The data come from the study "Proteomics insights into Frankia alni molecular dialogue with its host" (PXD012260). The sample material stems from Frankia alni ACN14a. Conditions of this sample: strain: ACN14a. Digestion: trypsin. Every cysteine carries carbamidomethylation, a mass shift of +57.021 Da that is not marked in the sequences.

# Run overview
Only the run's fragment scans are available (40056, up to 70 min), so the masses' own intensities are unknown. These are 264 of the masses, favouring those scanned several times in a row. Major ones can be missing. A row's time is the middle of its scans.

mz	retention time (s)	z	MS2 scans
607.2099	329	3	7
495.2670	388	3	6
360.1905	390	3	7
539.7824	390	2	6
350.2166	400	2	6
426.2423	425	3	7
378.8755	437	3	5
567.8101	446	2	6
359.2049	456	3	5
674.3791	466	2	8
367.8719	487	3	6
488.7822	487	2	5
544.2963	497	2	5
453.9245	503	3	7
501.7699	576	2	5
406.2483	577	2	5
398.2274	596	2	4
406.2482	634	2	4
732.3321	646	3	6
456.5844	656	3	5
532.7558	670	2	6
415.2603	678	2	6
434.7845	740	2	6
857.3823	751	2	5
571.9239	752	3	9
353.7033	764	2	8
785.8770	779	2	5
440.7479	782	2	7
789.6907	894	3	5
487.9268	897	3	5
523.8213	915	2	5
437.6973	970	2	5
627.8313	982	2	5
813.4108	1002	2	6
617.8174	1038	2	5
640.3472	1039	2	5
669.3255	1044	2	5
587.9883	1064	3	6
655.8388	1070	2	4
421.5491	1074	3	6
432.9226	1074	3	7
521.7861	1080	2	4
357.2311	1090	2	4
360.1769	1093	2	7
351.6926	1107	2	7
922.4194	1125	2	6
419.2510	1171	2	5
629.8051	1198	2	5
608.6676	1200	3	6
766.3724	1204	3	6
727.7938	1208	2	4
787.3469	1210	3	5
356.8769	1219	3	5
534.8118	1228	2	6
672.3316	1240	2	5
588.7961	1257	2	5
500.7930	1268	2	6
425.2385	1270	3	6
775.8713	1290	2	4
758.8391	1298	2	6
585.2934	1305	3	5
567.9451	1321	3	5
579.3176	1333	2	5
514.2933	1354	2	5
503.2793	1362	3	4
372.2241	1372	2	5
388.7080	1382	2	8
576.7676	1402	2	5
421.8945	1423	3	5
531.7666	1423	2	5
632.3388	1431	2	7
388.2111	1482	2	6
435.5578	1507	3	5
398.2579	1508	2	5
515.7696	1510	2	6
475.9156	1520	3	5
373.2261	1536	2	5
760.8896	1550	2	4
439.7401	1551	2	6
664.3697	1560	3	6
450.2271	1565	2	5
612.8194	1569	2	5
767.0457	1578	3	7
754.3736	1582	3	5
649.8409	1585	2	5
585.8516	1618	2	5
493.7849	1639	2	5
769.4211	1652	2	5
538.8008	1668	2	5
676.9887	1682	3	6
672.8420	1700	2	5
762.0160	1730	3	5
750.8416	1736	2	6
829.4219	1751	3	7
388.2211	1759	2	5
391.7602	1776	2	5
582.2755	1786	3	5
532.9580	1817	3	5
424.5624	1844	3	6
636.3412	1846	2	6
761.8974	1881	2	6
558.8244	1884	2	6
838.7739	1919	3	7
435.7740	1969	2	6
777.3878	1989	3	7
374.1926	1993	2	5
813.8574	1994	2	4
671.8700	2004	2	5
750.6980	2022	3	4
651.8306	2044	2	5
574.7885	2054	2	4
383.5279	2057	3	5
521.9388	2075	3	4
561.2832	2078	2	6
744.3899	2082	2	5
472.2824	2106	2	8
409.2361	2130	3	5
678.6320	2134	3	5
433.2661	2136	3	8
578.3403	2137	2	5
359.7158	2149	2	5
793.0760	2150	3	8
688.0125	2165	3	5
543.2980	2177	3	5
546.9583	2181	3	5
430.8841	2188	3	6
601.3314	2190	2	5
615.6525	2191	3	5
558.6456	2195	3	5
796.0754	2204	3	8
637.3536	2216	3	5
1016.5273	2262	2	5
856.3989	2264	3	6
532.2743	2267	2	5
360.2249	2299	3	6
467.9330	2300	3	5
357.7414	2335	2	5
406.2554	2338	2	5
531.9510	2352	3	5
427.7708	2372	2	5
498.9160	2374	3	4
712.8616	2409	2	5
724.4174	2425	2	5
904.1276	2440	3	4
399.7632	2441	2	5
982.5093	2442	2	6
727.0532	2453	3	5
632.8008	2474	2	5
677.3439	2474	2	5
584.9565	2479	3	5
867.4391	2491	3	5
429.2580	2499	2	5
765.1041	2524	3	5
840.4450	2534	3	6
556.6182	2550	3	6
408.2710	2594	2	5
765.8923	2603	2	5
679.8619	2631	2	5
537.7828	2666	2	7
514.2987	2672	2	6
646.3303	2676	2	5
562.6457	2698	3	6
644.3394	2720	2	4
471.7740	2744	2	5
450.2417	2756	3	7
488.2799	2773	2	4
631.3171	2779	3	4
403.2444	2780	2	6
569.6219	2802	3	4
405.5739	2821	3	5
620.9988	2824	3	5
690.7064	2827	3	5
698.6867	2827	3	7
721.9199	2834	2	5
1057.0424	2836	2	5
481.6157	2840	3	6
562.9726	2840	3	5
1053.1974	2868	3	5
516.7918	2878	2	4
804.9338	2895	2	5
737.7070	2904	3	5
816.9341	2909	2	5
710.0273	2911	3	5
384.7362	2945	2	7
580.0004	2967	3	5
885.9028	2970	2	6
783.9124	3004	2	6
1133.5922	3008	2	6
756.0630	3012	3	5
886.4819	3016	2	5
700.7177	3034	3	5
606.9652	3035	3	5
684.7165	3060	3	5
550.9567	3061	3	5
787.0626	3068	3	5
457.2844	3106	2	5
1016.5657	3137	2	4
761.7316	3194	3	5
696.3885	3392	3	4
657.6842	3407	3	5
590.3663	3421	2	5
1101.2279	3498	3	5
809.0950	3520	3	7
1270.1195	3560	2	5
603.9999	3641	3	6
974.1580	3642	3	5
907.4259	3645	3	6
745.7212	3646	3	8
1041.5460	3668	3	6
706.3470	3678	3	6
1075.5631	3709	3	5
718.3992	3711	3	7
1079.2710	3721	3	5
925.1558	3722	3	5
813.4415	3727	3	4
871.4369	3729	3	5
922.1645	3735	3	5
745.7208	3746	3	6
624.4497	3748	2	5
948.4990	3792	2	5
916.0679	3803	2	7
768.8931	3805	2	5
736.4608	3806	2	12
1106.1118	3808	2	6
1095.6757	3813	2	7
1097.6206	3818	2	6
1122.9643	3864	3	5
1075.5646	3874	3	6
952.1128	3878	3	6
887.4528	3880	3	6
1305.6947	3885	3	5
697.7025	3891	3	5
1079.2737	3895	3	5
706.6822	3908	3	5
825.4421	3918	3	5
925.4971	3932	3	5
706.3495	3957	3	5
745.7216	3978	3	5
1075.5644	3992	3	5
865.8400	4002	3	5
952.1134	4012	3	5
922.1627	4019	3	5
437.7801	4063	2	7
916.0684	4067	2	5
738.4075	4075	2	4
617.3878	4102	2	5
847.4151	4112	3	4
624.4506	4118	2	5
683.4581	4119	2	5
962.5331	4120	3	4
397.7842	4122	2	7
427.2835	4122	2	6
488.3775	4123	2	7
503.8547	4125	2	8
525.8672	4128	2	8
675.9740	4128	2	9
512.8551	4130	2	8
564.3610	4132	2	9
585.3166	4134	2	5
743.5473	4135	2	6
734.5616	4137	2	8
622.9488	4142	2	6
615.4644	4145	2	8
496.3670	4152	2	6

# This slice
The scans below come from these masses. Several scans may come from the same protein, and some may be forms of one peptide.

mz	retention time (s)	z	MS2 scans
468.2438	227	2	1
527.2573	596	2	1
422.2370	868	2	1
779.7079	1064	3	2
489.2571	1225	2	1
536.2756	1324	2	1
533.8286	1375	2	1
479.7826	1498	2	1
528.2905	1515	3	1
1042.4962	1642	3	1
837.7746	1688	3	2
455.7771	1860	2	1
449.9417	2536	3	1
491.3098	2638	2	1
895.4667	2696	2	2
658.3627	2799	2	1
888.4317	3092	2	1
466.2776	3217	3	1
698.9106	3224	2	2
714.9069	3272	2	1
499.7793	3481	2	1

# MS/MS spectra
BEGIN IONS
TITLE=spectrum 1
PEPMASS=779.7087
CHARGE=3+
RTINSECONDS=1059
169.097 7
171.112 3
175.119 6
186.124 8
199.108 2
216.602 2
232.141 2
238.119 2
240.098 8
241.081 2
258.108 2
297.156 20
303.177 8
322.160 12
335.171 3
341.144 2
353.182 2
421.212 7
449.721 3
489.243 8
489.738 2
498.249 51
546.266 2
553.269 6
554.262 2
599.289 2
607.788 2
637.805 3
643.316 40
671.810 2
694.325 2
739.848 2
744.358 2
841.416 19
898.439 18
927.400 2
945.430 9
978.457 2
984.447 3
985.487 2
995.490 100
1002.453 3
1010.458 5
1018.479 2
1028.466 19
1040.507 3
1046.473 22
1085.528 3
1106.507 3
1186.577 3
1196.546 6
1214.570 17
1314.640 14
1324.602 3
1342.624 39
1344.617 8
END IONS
Best candidate: EQTATREETPAQPGPTPGGEQR - secure
Protein: ANTAR domain-containing protein (FRAAL6040, Q0RD10)
Peak annotations: 995.490 [y10]; 498.249 [y10^2]; 643.316 [y6]; 1342.624 [b12]; 1046.473 [b9]; 297.156 [int(PAQ)]; 841.416 [y8]; 1028.466 [b9-18]; 898.439 [y9]; 1214.570 [b11]; 322.160 [y6^2]; 945.430 [b8]; 303.177 [y2]; 240.098 [b2-18]; 489.243 [y4]; 421.212 [y8^2]; 169.097 [int(PA)]; 175.119 [y1]; 553.269 [y11-18^2]; 1196.546 [b11-18]; 171.112 [int(TP-28)]; 1324.602 [b12-18]; 1186.577 [a11]; 637.805 [y13-17^2]; 335.171 [b6-18^2]; 449.721 [y9^2]; 1040.507 [y20^2]; 744.358 [y7]; 199.108 [int(TP)]; 546.266 [y5]; 258.108 [b2]; 489.738 [y10-17^2]; 353.182 [int(PGPT)]; 341.144 [b3-18]; 1018.479 [a9]; 978.457 [y10-17]; 739.848 [b14-18^2]; 671.810 [b12^2]; 607.788 [b11^2]; 241.081 [b2-17]

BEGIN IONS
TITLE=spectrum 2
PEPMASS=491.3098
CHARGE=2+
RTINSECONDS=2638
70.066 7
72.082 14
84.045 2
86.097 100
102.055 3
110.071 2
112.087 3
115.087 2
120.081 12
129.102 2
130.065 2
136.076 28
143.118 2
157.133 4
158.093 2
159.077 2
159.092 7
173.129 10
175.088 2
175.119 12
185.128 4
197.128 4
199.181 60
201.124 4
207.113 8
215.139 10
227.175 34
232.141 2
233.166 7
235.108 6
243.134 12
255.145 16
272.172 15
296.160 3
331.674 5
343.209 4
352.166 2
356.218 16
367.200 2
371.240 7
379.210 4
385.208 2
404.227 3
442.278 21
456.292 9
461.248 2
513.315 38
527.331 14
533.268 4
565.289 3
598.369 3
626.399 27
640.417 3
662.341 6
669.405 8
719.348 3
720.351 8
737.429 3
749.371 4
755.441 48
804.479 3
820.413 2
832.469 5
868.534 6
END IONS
Best candidate: ILEIAAVPR - secure
Protein: Acetoacetyl-CoA synthetase (Acyl-activating enzyme 1) (acsA, Q0RDY8)
Peak annotations: 86.097 [immonium L/I]; 199.181 [a2]; 755.441 [y7]; 513.315 [y5]; 227.175 [b2]; 626.399 [y6]; 442.278 [y4]; 255.145 [y2-17]; 356.218 [b3]; 272.172 [y2]; 72.082 [immonium V]; 175.119 [y1]; 243.134 [int(LE)]; 215.139 [int(LE-28)]; 371.240 [y3]; 70.066 [immonium P]; 868.534 [y8]; 197.128 [int(VP)]; 157.133 [int(IA-28)]; 185.128 [int(IA)]; 737.429 [y7-18]; 112.087 [immonium R-17]; 102.055 [immonium E]; 385.208 [int(EIAA)]; 158.093 [y1-17]; 84.045 [immonium E-18]

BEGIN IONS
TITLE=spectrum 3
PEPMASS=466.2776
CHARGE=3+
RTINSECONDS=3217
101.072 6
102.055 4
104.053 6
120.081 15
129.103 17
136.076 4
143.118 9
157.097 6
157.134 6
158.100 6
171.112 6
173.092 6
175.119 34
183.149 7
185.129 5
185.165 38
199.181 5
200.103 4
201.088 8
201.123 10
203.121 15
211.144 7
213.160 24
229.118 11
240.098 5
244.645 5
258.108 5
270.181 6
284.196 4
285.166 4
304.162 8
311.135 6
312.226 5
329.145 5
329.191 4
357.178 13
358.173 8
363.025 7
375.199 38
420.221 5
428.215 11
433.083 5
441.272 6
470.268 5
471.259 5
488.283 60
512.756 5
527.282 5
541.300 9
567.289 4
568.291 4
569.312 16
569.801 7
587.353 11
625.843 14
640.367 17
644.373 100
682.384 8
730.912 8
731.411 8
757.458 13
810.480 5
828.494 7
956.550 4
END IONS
Best candidate: VIVEQAIGVLAER - secure
Protein: ANTAR domain-containing protein (FRAAL6040, Q0RD10)
Peak annotations: 644.373 [y6]; 488.283 [y4]; 375.199 [y3]; 185.165 [a2]; 175.119 [y1]; 213.160 [b2]; 640.367 [b6]; 129.103 [int(GV-28)]; 357.178 [int(VEQ)]; 757.458 [y7]; 428.215 [int(VEQA)]; 229.118 [int(VE)]; 587.353 [y5]; 201.123 [int(VE-28)]; 143.118 [int(IG-28)]; 304.162 [y2]; 201.088 [int(AE)]; 358.173 [y3-17]; 828.494 [y8]; 270.181 [int(IGV)]; 173.092 [int(AE-28)]; 101.072 [immonium Q]; 157.097 [int(GV)]; 311.135 [int(EQA-18)]; 157.134 [int(AI-28)]; 441.272 [b4]; 171.112 [int(IG)]; 312.226 [b3]; 329.145 [int(EQA)]; 470.268 [y4-18]; 240.098 [int(EQ-18)]; 810.480 [b8]; 185.129 [int(AI)]; 471.259 [y4-17]; 258.108 [int(EQ)]; 244.645 [y4^2]; 200.103 [int(QA)]; 284.196 [int(VLA)]; 956.550 [y9]; 102.055 [immonium E]

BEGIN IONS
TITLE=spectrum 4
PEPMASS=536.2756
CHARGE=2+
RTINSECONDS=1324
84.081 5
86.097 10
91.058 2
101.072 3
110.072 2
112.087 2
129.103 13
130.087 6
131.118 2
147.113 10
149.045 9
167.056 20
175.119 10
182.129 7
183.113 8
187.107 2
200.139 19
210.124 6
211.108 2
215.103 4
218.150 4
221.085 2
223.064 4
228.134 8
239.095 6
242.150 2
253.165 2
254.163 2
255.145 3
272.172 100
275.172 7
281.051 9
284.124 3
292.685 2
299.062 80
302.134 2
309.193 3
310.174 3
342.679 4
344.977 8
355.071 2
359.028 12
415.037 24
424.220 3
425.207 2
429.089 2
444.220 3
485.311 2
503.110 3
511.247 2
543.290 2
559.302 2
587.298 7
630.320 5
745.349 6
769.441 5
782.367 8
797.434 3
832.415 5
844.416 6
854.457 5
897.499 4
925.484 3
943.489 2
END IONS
Best candidate: QVVDSVGDPR - secure
Protein: ANTAR domain-containing protein (FRAAL6040, Q0RD10)
Peak annotations: 272.172 [y2]; 200.139 [a2]; 175.119 [y1]; 782.367 [b8-18]; 228.134 [b2]; 745.349 [y7]; 210.124 [b2-18]; 844.416 [y8]; 630.320 [y6]; 284.124 [int(VDS-18)]; 255.145 [y2-17]; 424.220 [b4-18]; 309.193 [b3-18]; 444.220 [y4]; 310.174 [b3-17]; 101.072 [a1]; 302.134 [int(VDS)]; 511.247 [b5-18]; 943.489 [y9]; 543.290 [y5]; 211.108 [b2-17]; 254.163 [y2-18]; 425.207 [b4-17]; 112.087 [immonium R-17]
Probable second peptide in the scan: LREGMPIGAK, 2+, precursor 536.30. Ions: 147.113 [y1]; 218.150 [y2]; 275.172 [y3]; 485.311 [y5]; 587.298 [b5]; 797.434 [b7]; 854.457 [b8]

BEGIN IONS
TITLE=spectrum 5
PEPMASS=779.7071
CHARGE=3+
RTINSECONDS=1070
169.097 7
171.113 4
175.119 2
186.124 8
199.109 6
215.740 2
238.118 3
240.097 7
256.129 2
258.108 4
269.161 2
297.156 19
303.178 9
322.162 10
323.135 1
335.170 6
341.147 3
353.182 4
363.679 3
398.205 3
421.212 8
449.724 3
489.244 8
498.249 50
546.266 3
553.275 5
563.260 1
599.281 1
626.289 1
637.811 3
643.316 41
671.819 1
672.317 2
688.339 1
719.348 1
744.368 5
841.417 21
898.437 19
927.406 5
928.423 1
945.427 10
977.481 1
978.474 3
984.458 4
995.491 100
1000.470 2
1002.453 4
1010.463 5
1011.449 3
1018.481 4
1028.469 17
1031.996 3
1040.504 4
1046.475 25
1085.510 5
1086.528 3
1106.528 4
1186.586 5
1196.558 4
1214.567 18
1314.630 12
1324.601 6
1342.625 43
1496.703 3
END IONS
The same precursor as scan 1 and at about the same time. Shared peaks include that scan's y7, y8, y8^2, y9, y9^2, y10, y10^2 and y20^2.
Best candidate: EQTATREETPAQPGPTPGGEQR - secure
Protein: ANTAR domain-containing protein (FRAAL6040, Q0RD10)
Peak annotations: 995.491 [y10]; 498.249 [y10^2]; 1342.625 [b12]; 643.316 [y6]; 1046.475 [b9]; 841.417 [y8]; 898.437 [y9]; 297.156 [int(PAQ)]; 1214.567 [b11]; 1028.469 [b9-18]; 1314.630 [a12]; 322.162 [y6^2]; 945.427 [b8]; 303.178 [y2]; 421.212 [y8^2]; 489.244 [y4]; 240.097 [b2-18]; 169.097 [int(PA)]; 335.170 [b6-18^2]; 1324.601 [b12-18]; 199.109 [int(TP)]; 553.275 [y11-18^2]; 744.368 [y7]; 353.182 [int(PGPT)]; 258.108 [b2]; 171.113 [int(TP-28)]; 1018.481 [a9]; 1106.528 [y11-17]; 1196.558 [b11-18]; 1040.504 [y20^2]; 978.474 [y10-17]; 341.147 [b3-18]; 1031.996 [y20-17^2]; 1496.703 [b14]; 238.118 [int(GPT-18)]; 363.679 [y7-18^2]; 449.724 [y9^2]; 637.811 [y13-17^2]; 398.205 [int(TPAQ)]; 546.266 [y5]; 256.129 [int(GPT)]; 672.317 [b12^2 M+1]; 175.119 [y1]; 563.260 [b10-18^2]; 671.819 [b12^2]; 599.281 [b11-17^2]; 626.289 [y6-17]; 688.339 [y14-17^2]; 977.481 [y10-18]

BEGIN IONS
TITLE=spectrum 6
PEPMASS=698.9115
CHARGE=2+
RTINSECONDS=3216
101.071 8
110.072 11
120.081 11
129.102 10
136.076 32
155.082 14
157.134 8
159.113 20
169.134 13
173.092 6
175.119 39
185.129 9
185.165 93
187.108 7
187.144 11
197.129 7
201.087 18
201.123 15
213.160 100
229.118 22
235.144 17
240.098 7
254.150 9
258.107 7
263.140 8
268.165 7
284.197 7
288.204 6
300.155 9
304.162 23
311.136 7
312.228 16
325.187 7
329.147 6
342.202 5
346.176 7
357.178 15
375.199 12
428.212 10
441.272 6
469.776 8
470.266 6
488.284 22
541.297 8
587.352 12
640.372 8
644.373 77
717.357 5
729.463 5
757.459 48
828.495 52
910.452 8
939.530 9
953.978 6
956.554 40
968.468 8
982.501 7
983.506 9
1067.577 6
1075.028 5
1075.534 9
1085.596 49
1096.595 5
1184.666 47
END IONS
Same neutral mass as scan 3, at another charge and at about the same time. Shared peaks include scan 3's y2, y3, y4, y5, y6, y7, y8 and y9.
Best candidate: VIVEQAIGVLAER - secure
Protein: ANTAR domain-containing protein (FRAAL6040, Q0RD10)
Peak annotations: 213.160 [b2]; 185.165 [a2]; 644.373 [y6]; 828.495 [y8]; 1085.596 [y10]; 757.459 [y7]; 1184.666 [y11]; 956.554 [y9]; 175.119 [y1]; 304.162 [y2]; 488.284 [y4]; 229.118 [int(VE)]; 201.087 [int(AE)]; 312.228 [b3]; 357.178 [int(VEQ)]; 201.123 [int(VE-28)]; 375.199 [y3]; 587.352 [y5]; 428.212 [int(VEQA)]; 939.530 [y9-17]; 185.129 [int(AI)]; 101.071 [immonium Q]; 469.776 [y9-18^2]; 157.134 [int(AI-28)]; 640.372 [b6]; 311.136 [int(EQA-18)]; 258.107 [int(EQ)]; 284.197 [int(VLA)]; 240.098 [int(EQ-18)]; 441.272 [b4]; 1067.577 [y10-18]; 329.147 [int(EQA)]; 173.092 [int(AE-28)]; 342.202 [int(IVE)]

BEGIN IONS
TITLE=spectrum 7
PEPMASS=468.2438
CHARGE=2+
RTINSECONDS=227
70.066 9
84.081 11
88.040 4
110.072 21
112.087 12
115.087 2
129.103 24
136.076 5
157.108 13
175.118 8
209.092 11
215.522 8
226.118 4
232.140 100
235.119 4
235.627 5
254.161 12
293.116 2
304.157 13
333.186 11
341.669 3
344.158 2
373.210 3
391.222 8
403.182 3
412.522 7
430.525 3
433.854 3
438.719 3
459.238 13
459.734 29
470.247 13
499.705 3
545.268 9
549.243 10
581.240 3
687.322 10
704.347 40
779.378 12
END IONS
Best candidate: RPHPTDGR - secure
Protein: MarR-family transcriptional regulator (FRAAL0115, Q0RUE5)
Peak annotations: 232.140 [y2]; 704.347 [b6]; 459.734 [prec-17^2]; 110.072 [immonium H]; 459.238 [prec-18^2]; 157.108 [y1-18]; 112.087 [immonium R-17]; 254.161 [b2]; 779.378 [y7]; 687.322 [b6-17]; 545.268 [y5]; 70.066 [immonium P]; 175.118 [y1]; 391.222 [b3]; 235.119 [int(PH)]; 88.040 [immonium D]; 373.210 [b3-18]; 341.669 [y6^2]

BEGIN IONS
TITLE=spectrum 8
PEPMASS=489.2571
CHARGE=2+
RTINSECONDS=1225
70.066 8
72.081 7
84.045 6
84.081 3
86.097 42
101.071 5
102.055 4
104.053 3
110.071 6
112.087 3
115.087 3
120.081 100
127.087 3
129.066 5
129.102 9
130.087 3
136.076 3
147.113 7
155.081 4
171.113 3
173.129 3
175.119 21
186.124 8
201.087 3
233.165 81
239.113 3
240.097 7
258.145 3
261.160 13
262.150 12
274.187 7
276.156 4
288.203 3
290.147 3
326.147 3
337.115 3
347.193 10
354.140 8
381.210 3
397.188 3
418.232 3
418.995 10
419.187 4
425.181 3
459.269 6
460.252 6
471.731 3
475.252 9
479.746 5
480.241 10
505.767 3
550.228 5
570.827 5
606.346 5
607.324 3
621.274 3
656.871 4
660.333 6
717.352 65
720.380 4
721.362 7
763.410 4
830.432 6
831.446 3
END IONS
Best candidate: FLGGQGAAEK - secure
Protein: Fatty acid ABC transporter ATP-binding/permease protein (FRAAL0789, Q0RSK4)
Peak annotations: 120.081 [immonium F]; 233.165 [a2]; 717.352 [y8]; 86.097 [immonium L/I]; 261.160 [b2]; 347.193 [y3]; 475.252 [y5]; 129.102 [y1-18]; 147.113 [y1]; 830.432 [y9]; 660.333 [y7]; 84.045 [immonium E-18]; 129.066 [int(GA)]; 101.071 [immonium Q]; 102.055 [immonium E]; 276.156 [y2]; 130.087 [y1-17]; 258.145 [y2-18]; 84.081 [immonium K-17]; 171.113 [int(LG)]; 201.087 [int(AE)]; 418.232 [y4]

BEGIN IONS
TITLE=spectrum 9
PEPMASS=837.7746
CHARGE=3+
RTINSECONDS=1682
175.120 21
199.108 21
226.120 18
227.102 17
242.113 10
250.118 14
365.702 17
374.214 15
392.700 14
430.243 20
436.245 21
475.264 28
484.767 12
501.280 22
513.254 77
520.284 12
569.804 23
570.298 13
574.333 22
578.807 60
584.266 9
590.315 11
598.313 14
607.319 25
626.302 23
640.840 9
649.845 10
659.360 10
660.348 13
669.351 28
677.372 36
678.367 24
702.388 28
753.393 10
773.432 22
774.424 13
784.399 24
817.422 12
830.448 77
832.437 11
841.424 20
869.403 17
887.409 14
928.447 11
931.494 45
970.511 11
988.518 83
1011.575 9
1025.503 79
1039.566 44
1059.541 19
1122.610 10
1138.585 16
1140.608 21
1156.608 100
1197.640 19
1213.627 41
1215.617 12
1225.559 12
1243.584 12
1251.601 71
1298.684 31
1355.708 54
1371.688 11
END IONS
Best candidate: AGPPRPTPPPATGTGPAGTGAQVTGAAR - secure
Protein: ANTAR domain-containing protein (FRAAL6040, Q0RD10)
Peak annotations: 1156.608 [y13]; 988.518 [y11]; 830.448 [y9]; 578.807 [y13^2]; 1355.708 [b15]; 931.494 [y10]; 1039.566 [b11]; 1213.627 [y14]; 677.372 [b7]; 1298.684 [b14]; 475.264 [y5]; 702.388 [y7]; 669.351 [b15-18^2]; 607.319 [y14^2]; 678.367 [b15^2]; 569.804 [y13-18^2]; 773.432 [y8]; 574.333 [y6]; 436.245 [b9^2]; 1140.608 [b12]; 175.120 [y1]; 199.108 [int(PT)]; 841.424 [b19^2]; 1197.640 [b13]; 1059.541 [y12]; 226.120 [b3]; 1138.585 [y13-18]; 374.214 [y4]; 598.313 [y14-18^2]; 660.348 [b7-17]; 774.424 [b8]; 570.298 [y13-17^2]; 484.767 [b10^2]; 520.284 [b11^2]; 832.437 [b19-18^2]; 970.511 [y11-18]; 1371.688 [y16]; 590.315 [b13-18^2]; 659.360 [b7-18]; 1122.610 [b12-18]; 649.845 [b14^2]; 753.393 [b17-18^2]; 640.840 [b14-18^2]; 1011.575 [a11]

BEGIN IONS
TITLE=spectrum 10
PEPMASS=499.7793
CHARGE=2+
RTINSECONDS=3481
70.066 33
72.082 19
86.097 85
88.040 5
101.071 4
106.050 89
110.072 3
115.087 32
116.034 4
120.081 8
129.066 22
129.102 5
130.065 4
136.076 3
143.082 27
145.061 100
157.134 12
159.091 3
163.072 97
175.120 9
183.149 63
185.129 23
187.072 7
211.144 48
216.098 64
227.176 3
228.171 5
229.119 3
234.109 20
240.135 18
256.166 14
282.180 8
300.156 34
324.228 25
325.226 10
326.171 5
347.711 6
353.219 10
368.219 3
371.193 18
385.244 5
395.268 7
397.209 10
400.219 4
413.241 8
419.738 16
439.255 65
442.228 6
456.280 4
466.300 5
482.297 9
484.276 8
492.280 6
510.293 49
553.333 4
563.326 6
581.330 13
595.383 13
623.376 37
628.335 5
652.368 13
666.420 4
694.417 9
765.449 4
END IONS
Best candidate: AAPILDALAGS - secure
Protein: MarR-family transcriptional regulator (FRAAL0115, Q0RUE5)
Peak annotations: 145.061 [y2-18]; 163.072 [y2]; 106.050 [y1]; 86.097 [immonium L/I]; 439.255 [int(PILD)]; 216.098 [y3-18]; 183.149 [int(PI-28)]; 510.293 [int(PILDA)]; 211.144 [int(PI)]; 623.376 [int(PILDAL)]; 300.156 [int(LDA)]; 70.066 [immonium P]; 115.087 [a2]; 143.082 [b2]; 324.228 [int(PIL)]; 185.129 [int(AL)]; 129.066 [int(AG)]; 234.109 [y3]; 371.193 [int(DALA)]; 240.135 [b3]; 256.166 [int(ALA)]; 652.368 [b7]; 581.330 [b6]; 157.134 [int(AL-28)]; 325.226 [a4]; 353.219 [b4]; 413.241 [int(ILDA)]; 282.180 [int(API)]; 187.072 [int(DA)]; 395.268 [int(APIL)]; 628.335 [y7-18]; 88.040 [y1-18]; 466.300 [b5]; 101.071 [int(AG-28)]; 400.219 [y5-18]; 765.449 [b8]; 553.333 [a6]; 229.119 [int(LD)]; 227.176 [int(IL)]

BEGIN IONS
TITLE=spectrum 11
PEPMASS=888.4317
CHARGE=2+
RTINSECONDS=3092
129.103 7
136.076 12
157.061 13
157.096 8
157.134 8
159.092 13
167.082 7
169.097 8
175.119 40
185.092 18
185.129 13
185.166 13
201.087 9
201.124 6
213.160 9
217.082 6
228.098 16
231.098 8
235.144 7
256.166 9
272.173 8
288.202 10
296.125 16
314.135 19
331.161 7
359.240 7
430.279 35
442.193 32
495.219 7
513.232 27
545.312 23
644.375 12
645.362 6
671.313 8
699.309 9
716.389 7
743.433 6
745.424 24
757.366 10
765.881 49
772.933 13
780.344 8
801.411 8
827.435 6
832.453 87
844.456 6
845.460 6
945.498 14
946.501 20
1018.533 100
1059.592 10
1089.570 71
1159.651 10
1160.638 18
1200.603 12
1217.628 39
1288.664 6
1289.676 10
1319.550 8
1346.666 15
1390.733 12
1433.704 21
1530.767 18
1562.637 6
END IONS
Best candidate: SSAPSEQAWSTVDAALR - secure
Protein: ANTAR domain-containing protein (FRAAL6040, Q0RD10)
Peak annotations: 1018.533 [y9]; 832.453 [y8]; 1089.570 [y10]; 765.881 [y14^2]; 175.119 [y1]; 1217.628 [y11]; 430.279 [y4]; 442.193 [int(PSEQ)]; 513.232 [int(PSEQA)]; 745.424 [y7]; 545.312 [y5]; 1433.704 [y13]; 314.135 [int(PSE)]; 185.092 [int(PS)]; 1530.767 [y14]; 296.125 [int(PSE-18)]; 228.098 [b3-18]; 1346.666 [y12]; 185.129 [int(AL)]; 157.061 [b2-18]; 159.092 [immonium W]; 1200.603 [y11-17]; 644.375 [y6]; 288.202 [y2]; 757.366 [y14-17^2]; 699.309 [int(PSEQAW)]; 256.166 [int(AAL)]; 157.096 [int(PS-28)]; 801.411 [y15^2]; 157.134 [int(AL-28)]; 169.097 [int(AP)]; 167.082 [int(PS-18)]; 359.240 [y3]; 217.082 [int(SE)]; 201.124 [int(TV)]

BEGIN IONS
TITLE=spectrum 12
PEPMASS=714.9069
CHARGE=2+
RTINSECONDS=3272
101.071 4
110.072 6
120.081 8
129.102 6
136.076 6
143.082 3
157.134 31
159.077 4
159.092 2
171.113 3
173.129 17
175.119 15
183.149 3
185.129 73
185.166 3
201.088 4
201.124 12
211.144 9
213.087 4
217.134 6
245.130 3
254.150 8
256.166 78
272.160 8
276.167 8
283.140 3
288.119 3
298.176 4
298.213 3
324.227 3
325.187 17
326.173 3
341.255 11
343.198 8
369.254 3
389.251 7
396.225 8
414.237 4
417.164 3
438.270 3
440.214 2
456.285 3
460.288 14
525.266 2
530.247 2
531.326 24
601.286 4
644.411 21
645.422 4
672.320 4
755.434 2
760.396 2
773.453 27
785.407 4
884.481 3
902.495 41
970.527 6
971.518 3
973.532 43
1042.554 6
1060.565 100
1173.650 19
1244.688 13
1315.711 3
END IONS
Best candidate: LAALSAEEIAALTR - secure
Protein: MarR-family transcriptional regulator (FRAAL0115, Q0RUE5)
Peak annotations: 1060.565 [y10]; 256.166 [b3]; 185.129 [b2]; 973.532 [y9]; 902.495 [y8]; 157.134 [a2]; 773.453 [y7]; 531.326 [y5]; 644.411 [y6]; 1173.650 [y11]; 173.129 [int(LS-28)]; 175.119 [y1]; 460.288 [y4]; 1244.688 [y12]; 201.124 [int(LS)]; 341.255 [a4]; 272.160 [int(ALS)]; 343.198 [int(AALS)]; 276.167 [y2]; 254.150 [int(ALS-18)]; 389.251 [y3]; 1042.554 [y10-18]; 159.077 [int(SA)]; 201.088 [int(AE)]; 785.407 [b8]; 369.254 [b4]; 884.481 [y8-18]; 1315.711 [y13]; 143.082 [int(AA)]; 456.285 [b5]; 288.119 [int(SAE)]; 417.164 [int(SAEE)]; 438.270 [b5-18]

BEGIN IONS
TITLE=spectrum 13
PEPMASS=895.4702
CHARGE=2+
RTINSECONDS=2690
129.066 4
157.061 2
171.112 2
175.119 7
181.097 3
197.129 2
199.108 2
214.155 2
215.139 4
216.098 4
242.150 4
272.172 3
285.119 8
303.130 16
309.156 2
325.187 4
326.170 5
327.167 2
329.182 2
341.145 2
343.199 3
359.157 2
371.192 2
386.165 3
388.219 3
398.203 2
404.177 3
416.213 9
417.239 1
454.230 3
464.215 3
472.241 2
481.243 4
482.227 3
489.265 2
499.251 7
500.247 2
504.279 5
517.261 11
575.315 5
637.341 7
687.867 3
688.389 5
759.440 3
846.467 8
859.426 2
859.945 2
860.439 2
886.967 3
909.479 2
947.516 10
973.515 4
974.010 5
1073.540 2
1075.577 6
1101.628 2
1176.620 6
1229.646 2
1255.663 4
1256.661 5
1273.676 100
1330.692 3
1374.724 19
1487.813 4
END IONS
Best candidate: SSQLTPTQTSALASLER - secure
Protein: MarR-family transcriptional regulator (FRAAL0115, Q0RUE5)
Peak annotations: 1273.676 [y12]; 1374.724 [y13]; 303.130 [b3]; 517.261 [b5]; 947.516 [y9]; 416.213 [b4]; 846.467 [y8]; 285.119 [b3-18]; 175.119 [y1]; 499.251 [b5-18]; 637.341 [y12^2]; 1075.577 [y10]; 1176.620 [y11]; 575.315 [y5]; 504.279 [y4]; 1256.661 [y12-17]; 1255.663 [y12-18]; 1487.813 [y14]; 325.187 [int(QLT-18)]; 216.098 [int(SQ)]; 215.139 [int(LT)]; 242.150 [int(QL)]; 343.199 [int(QLT)]; 687.867 [y13^2]; 759.440 [y7]; 388.219 [a4]; 181.097 [int(TP-18)]; 214.155 [int(QL-28)]; 327.167 [int(PTQ)]; 171.112 [int(TP-28)]; 398.203 [b4-18]; 197.129 [int(LT-18)]; 199.108 [int(TP)]; 157.061 [b2-18]; 489.265 [a5]; 329.182 [int(SQL)]; 309.156 [int(PTQ-18)]

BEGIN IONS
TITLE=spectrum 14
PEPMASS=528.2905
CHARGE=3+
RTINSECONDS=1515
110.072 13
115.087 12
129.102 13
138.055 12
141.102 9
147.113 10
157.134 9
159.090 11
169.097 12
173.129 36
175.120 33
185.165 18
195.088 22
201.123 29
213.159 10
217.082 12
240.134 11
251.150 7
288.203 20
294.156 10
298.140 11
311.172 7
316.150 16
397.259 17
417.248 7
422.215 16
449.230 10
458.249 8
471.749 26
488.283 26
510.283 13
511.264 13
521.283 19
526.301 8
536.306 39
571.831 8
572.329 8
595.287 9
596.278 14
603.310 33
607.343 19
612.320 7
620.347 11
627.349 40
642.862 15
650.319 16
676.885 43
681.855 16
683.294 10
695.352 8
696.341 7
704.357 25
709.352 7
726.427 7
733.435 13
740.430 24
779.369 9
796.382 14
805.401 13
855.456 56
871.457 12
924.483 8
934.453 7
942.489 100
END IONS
Best candidate: AEPAAAPPTPPRPPGR as its M+1 isotope - favoured
Protein: ANTAR domain-containing protein (FRAAL6040, Q0RD10), if the peptide is right
Peak annotations: 536.306 [y10^2]; 175.120 [y1]; 607.343 [y12^2]; 642.862 [y13^2]; 298.140 [b3]; 572.329 [y11^2 M+1]; 571.831 [y11^2]

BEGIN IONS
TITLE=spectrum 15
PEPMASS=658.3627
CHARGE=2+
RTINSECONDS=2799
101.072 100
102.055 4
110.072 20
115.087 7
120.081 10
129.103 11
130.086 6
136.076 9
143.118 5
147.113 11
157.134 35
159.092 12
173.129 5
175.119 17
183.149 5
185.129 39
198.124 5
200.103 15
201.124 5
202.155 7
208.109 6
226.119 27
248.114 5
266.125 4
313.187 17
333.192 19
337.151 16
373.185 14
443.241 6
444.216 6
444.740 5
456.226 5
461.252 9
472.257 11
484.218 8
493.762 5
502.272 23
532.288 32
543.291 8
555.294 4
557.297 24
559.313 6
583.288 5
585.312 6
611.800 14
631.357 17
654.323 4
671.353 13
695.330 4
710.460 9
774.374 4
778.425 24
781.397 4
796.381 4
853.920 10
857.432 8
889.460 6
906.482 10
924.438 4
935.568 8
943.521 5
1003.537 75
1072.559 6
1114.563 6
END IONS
Best candidate: LAQPQFVAQWK - secure
Protein: Fatty acid ABC transporter ATP-binding/permease protein (FRAAL0789, Q0RSK4)
Peak annotations: 101.072 [immonium Q]; 1003.537 [y8]; 185.129 [b2]; 157.134 [a2]; 532.288 [y4]; 226.119 [int(QP)]; 778.425 [y6]; 502.272 [y8^2]; 333.192 [y2]; 631.357 [y5]; 313.187 [b3]; 200.103 [int(AQ)]; 373.185 [int(PQF)]; 671.353 [int(PQFVAQ)]; 159.092 [immonium W]; 147.113 [y1]; 472.257 [int(PQFV)]; 129.103 [y1-18]; 120.081 [immonium F]; 906.482 [y7]; 461.252 [y3]; 543.291 [int(PQFVA)]; 889.460 [y7-17]; 130.086 [y1-17]; 443.241 [y3-18]; 1114.563 [y9-17]; 493.762 [y8-17^2]; 198.124 [int(QP-28)]
Probable second peptide in the scan: RLEVVLPAGLGATSTSSASR, 3+, precursor 658.03. Ions: 175.119 [y1]; 695.330 [y7]; 710.460 [b6]; 796.381 [y8]; 924.438 [y10]; 935.568 [b9]

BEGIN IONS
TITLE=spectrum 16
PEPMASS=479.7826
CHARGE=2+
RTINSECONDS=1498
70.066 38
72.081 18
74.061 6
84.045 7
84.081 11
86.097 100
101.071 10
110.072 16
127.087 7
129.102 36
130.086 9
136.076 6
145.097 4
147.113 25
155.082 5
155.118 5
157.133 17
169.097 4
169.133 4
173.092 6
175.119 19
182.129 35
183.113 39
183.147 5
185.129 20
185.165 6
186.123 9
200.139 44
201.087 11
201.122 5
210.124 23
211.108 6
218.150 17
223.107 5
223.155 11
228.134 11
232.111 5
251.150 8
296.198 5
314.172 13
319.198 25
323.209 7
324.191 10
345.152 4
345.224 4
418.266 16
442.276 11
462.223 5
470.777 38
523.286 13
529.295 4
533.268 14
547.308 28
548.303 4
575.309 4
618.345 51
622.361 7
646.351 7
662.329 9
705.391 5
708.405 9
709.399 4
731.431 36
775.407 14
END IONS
Best candidate: QVIAEVTAK - secure
Protein: MarR-family transcriptional regulator (FRAAL0115, Q0RUE5)
Peak annotations: 86.097 [immonium L/I]; 618.345 [y6]; 200.139 [a2]; 470.777 [prec-18^2]; 129.102 [y1-18]; 731.431 [y7]; 547.308 [y5]; 319.198 [y3]; 147.113 [y1]; 210.124 [b2-18]; 185.129 [int(IA)]; 72.081 [immonium V]; 157.133 [int(IA-28)]; 218.150 [y2]; 418.266 [y4]; 314.172 [int(IAE)]; 523.286 [b5-18]; 228.134 [b2]; 84.081 [immonium K-17]; 201.087 [int(AE)]; 324.191 [b3-17]; 101.071 [a1]; 130.086 [y1-17]; 84.045 [immonium E-18]; 323.209 [b3-18]; 622.361 [b6-18]; 211.108 [b2-17]; 74.061 [immonium T]; 173.092 [int(TA)]; 155.082 [int(TA-18)]; 201.122 [y2-17]; 529.295 [y5-18]; 145.097 [int(TA-28)]

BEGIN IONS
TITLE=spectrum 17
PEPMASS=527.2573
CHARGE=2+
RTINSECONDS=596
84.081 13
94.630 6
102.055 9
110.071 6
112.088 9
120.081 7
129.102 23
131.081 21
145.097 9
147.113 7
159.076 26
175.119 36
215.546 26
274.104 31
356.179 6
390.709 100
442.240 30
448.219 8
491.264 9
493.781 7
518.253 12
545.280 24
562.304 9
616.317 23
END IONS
Best candidate: SADFAGSSRR - favoured
Protein: Fatty acid ABC transporter ATP-binding/permease protein (FRAAL0789, Q0RSK4), if the peptide is right
Peak annotations: 390.709 [y7^2]; 175.119 [y1]; 274.104 [b3]; 159.076 [b2]; 545.280 [y5-17]; 616.317 [y6-17]; 131.081 [a2]; 518.253 [prec-18^2]; 112.088 [immonium R-17]; 562.304 [y5]; 448.219 [y8^2]; 120.081 [immonium F]

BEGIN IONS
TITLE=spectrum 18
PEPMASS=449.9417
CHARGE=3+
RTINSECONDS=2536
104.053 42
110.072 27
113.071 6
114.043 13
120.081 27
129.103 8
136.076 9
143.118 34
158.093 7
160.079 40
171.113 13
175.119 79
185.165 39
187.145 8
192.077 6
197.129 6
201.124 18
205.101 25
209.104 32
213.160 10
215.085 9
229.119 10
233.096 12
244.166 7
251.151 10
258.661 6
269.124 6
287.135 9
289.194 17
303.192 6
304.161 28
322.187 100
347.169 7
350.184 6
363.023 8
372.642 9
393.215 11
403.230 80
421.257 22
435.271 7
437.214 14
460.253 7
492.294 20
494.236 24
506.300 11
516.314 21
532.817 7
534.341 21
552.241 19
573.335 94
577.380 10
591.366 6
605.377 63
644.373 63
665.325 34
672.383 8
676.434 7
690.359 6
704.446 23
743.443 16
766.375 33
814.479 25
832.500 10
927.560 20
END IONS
Best candidate: VIAHLAVAGLVER - secure
Protein: MarR-family transcriptional regulator (FRAAL0115, Q0RUE5)
Peak annotations: 322.187 [int(IAH)]; 573.335 [y5]; 403.230 [y3]; 175.119 [y1]; 644.373 [y6]; 605.377 [b6]; 185.165 [a2]; 143.118 [int(AV-28)]; 209.104 [int(AH)]; 304.161 [y2]; 110.072 [immonium H]; 814.479 [y8]; 704.446 [b7]; 421.257 [b4]; 516.314 [y4]; 534.341 [b5]; 927.560 [y9]; 201.124 [int(VE-28)]; 743.443 [y7]; 171.113 [int(AV)]; 251.151 [int(HL)]; 229.119 [int(VE)]; 213.160 [b2]; 577.380 [a6]; 832.500 [b9]; 287.135 [y2-17]; 158.093 [y1-17]; 435.271 [int(IAHL)]; 532.817 [y10^2]; 258.661 [y4^2]; 303.192 [b6^2]

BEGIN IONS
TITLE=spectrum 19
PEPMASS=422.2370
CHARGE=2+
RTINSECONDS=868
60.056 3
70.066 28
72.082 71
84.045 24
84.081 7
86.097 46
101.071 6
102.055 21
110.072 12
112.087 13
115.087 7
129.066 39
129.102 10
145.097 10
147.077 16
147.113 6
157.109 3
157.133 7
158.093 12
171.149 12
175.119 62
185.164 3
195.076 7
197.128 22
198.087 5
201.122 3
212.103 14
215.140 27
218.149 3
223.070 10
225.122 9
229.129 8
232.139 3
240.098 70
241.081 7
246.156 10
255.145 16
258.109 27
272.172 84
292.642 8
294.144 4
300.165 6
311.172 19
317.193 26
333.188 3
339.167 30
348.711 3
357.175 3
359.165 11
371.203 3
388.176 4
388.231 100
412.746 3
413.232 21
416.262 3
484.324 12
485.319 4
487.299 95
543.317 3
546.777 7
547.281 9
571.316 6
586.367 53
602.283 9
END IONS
Best candidate: EQVVAAAR - secure
Protein: Fatty acid ABC transporter ATP-binding/permease protein (FRAAL0789, Q0RSK4)
Peak annotations: 388.231 [y4]; 487.299 [y5]; 72.082 [immonium V]; 240.098 [b2-18]; 175.119 [y1]; 586.367 [y6]; 339.167 [b3-18]; 258.109 [b2]; 317.193 [y3]; 84.045 [immonium E-18]; 413.232 [prec-18^2]; 102.055 [a1]; 112.087 [immonium R-17]; 158.093 [y1-17]; 246.156 [y2]; 229.129 [y2-17]; 241.081 [b2-17]; 101.071 [immonium Q]; 300.165 [y3-17]; 371.203 [y4-17]; 157.109 [y1-18]; 357.175 [b3]

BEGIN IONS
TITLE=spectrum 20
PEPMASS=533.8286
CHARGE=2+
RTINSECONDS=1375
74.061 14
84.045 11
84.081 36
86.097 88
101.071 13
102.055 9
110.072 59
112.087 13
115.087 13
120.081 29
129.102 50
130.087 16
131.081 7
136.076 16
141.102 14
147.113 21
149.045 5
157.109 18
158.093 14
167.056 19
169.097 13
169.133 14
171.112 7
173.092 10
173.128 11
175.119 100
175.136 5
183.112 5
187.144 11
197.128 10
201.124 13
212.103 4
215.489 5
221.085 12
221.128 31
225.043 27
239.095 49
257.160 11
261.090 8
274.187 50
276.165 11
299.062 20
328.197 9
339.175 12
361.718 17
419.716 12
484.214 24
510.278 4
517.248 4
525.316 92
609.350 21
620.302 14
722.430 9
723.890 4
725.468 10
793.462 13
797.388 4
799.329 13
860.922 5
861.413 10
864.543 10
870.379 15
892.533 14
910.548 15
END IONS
Best candidate: RGGAPAVIAVR - secure
Protein: Acetoacetyl-CoA synthetase (Acyl-activating enzyme 1) (acsA, Q0RDY8)
Peak annotations: 175.119 [y1]; 525.316 [prec-17^2]; 86.097 [immonium L/I]; 274.187 [y2]; 609.350 [b7]; 157.109 [y1-18]; 361.718 [b8^2]; 910.548 [y10]; 158.093 [y1-17]; 892.533 [b10]; 112.087 [immonium R-17]; 793.462 [b9]; 257.160 [y2-17]; 725.468 [y7]; 864.543 [a10]; 328.197 [y3-17]; 722.430 [b8]; 510.278 [b6]

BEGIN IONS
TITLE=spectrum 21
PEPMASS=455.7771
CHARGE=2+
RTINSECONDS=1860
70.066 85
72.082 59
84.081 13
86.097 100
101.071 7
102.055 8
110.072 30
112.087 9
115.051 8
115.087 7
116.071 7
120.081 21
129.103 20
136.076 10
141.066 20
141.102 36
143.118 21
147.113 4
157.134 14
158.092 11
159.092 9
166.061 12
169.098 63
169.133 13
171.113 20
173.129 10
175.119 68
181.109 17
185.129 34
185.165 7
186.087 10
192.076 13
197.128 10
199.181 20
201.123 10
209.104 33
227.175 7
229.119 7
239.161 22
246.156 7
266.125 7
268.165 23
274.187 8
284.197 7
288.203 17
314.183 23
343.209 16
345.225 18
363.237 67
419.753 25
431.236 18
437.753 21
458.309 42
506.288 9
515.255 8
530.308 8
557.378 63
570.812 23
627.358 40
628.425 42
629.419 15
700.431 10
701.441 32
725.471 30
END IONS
Against scan 20, this peptide measures about 156.10 Da lighter. Recurring here: that scan's y1, y2 and y7.
Best candidate: GGAPAVIAVR - secure
Protein: Acetoacetyl-CoA synthetase (Acyl-activating enzyme 1) (acsA, Q0RDY8)
Peak annotations: 86.097 [immonium L/I]; 70.066 [immonium P]; 175.119 [y1]; 363.237 [y7^2]; 557.378 [y5]; 169.098 [int(AP)]; 72.082 [immonium V]; 458.309 [y4]; 141.102 [int(AP-28)]; 185.129 [int(IA)]; 725.471 [y7]; 268.165 [int(PAV)]; 143.118 [int(AV-28)]; 171.113 [int(AV)]; 345.225 [y3]; 157.134 [int(IA-28)]; 158.092 [a3]; 186.087 [b3]; 112.087 [immonium R-17]; 115.051 [b2]; 274.187 [y2]; 284.197 [int(AVI)]

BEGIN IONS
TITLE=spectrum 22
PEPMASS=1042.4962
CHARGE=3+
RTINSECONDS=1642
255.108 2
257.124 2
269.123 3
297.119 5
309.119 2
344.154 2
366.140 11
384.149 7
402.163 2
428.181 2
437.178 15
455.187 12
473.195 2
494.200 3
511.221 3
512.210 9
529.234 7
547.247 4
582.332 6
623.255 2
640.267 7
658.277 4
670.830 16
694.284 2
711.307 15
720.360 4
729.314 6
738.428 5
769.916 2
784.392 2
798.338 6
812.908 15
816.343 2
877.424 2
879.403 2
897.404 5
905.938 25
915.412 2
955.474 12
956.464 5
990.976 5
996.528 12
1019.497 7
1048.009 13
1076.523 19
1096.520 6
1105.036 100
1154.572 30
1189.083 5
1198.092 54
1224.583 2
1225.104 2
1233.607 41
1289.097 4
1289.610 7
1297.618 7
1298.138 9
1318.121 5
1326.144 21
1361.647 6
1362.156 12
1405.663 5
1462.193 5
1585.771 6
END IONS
Best candidate: EAGGSAGQASVGGGGAVGEGGAVGATDEERPAPAAR as its M+2 isotope - secure
Protein: ANTAR domain-containing protein (FRAAL6040, Q0RD10)
Peak annotations: 1105.036 [y25^2]; 1198.092 [y27^2]; 1233.607 [y28^2]; 1154.572 [y26^2]; 905.938 [y19^2]; 1326.144 [y30^2]; 1076.523 [y24^2]; 670.830 [y13^2]; 711.307 [b9-18]; 812.908 [y17^2]; 1048.009 [y23^2]; 1362.156 [y31^2 M+1]; 955.474 [y20^2]; 996.528 [y9]; 455.187 [b6-18]; 512.210 [b7-18]; 1297.618 [y29^2]; 384.149 [b5-18]; 1289.610 [y29-17^2 M+1]; 640.267 [b8-18]; 1019.497 [y22^2]; 582.332 [y6]; 1361.647 [y31^2]; 729.314 [b9]; 1096.520 [y25-17^2]; 798.338 [b10-18]; 897.404 [b11-18]; 738.428 [y7]; 990.976 [y21^2]; 297.119 [b4-18]; 1462.193 [y34^2]; 1189.083 [y27-18^2]; 658.277 [b8]; 720.360 [y14^2]; 1289.097 [y29-17^2]; 784.392 [y16^2]; 877.424 [y18^2]; 257.124 [int(AGQ)]; 1224.583 [y28-18^2]; 816.343 [b10]; 1225.104 [y28-17^2]; 402.163 [b5]; 915.412 [b11]; 473.195 [b6]; 344.154 [int(SAGQ)]

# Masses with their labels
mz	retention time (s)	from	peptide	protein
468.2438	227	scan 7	RPHPTDGR	MarR-family transcriptional regulator (Q0RUE5)
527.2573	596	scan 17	SADFAGSSRR (uncertain)	Fatty acid ABC transporter ATP-binding/permease protein (Q0RSK4), if the peptide is right
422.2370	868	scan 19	EQVVAAAR	Fatty acid ABC transporter ATP-binding/permease protein (Q0RSK4)
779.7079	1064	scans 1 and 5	EQTATREETPAQPGPTPGGEQR	ANTAR domain-containing protein (Q0RD10)
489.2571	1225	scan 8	FLGGQGAAEK	Fatty acid ABC transporter ATP-binding/permease protein (Q0RSK4)
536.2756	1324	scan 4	QVVDSVGDPR	ANTAR domain-containing protein (Q0RD10)
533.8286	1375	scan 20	RGGAPAVIAVR	acsA
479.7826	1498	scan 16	QVIAEVTAK	MarR-family transcriptional regulator (Q0RUE5)
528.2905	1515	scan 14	AEPAAAPPTPPRPPGR as its M+1 isotope (uncertain)	ANTAR domain-containing protein (Q0RD10), if the peptide is right
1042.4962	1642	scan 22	EAGGSAGQASVGGGGAVGEGGAVGATDEERPAPAAR as its M+2 isotope	ANTAR domain-containing protein (Q0RD10)
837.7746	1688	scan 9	AGPPRPTPPPATGTGPAGTGAQVTGAAR	ANTAR domain-containing protein (Q0RD10)
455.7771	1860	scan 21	GGAPAVIAVR	acsA
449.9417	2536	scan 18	VIAHLAVAGLVER	MarR-family transcriptional regulator (Q0RUE5)
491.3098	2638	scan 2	ILEIAAVPR	acsA
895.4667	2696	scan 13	SSQLTPTQTSALASLER	MarR-family transcriptional regulator (Q0RUE5)
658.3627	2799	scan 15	LAQPQFVAQWK	Fatty acid ABC transporter ATP-binding/permease protein (Q0RSK4)
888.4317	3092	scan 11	SSAPSEQAWSTVDAALR	ANTAR domain-containing protein (Q0RD10)
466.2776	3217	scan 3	VIVEQAIGVLAER	ANTAR domain-containing protein (Q0RD10)
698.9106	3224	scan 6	VIVEQAIGVLAER	ANTAR domain-containing protein (Q0RD10)
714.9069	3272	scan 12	LAALSAEEIAALTR	MarR-family transcriptional regulator (Q0RUE5)
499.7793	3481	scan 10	AAPILDALAGS	MarR-family transcriptional regulator (Q0RUE5)

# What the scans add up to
- Scans 1, 3, 4, 5, 6, 9, 11 and 22: 6 peptides of ANTAR domain-containing protein (FRAAL6040, Q0RD10). These scans cover residues 16-32, 180-215, 219-240, 376-403, 488-500 and 529-538 of its 583 residues. Scan 14 may belong here too.
- Scans 2, 20 and 21: 3 peptides of Acetoacetyl-CoA synthetase (Acyl-activating enzyme 1) (acsA, Q0RDY8). These scans cover residues 98-108 and 602-610 of its 669 residues.
- Scans 7, 10, 12, 13, 16 and 18: 6 peptides of MarR-family transcriptional regulator (FRAAL0115, Q0RUE5). These scans cover residues 92-108, 131-160 and 180-204 of its 204 residues.
- Scans 8, 15 and 19: 3 peptides of Fatty acid ABC transporter ATP-binding/permease protein (FRAAL0789, Q0RSK4). These scans cover residues 7-16, 240-250 and 500-507 of its 639 residues. Scan 17 may belong here too.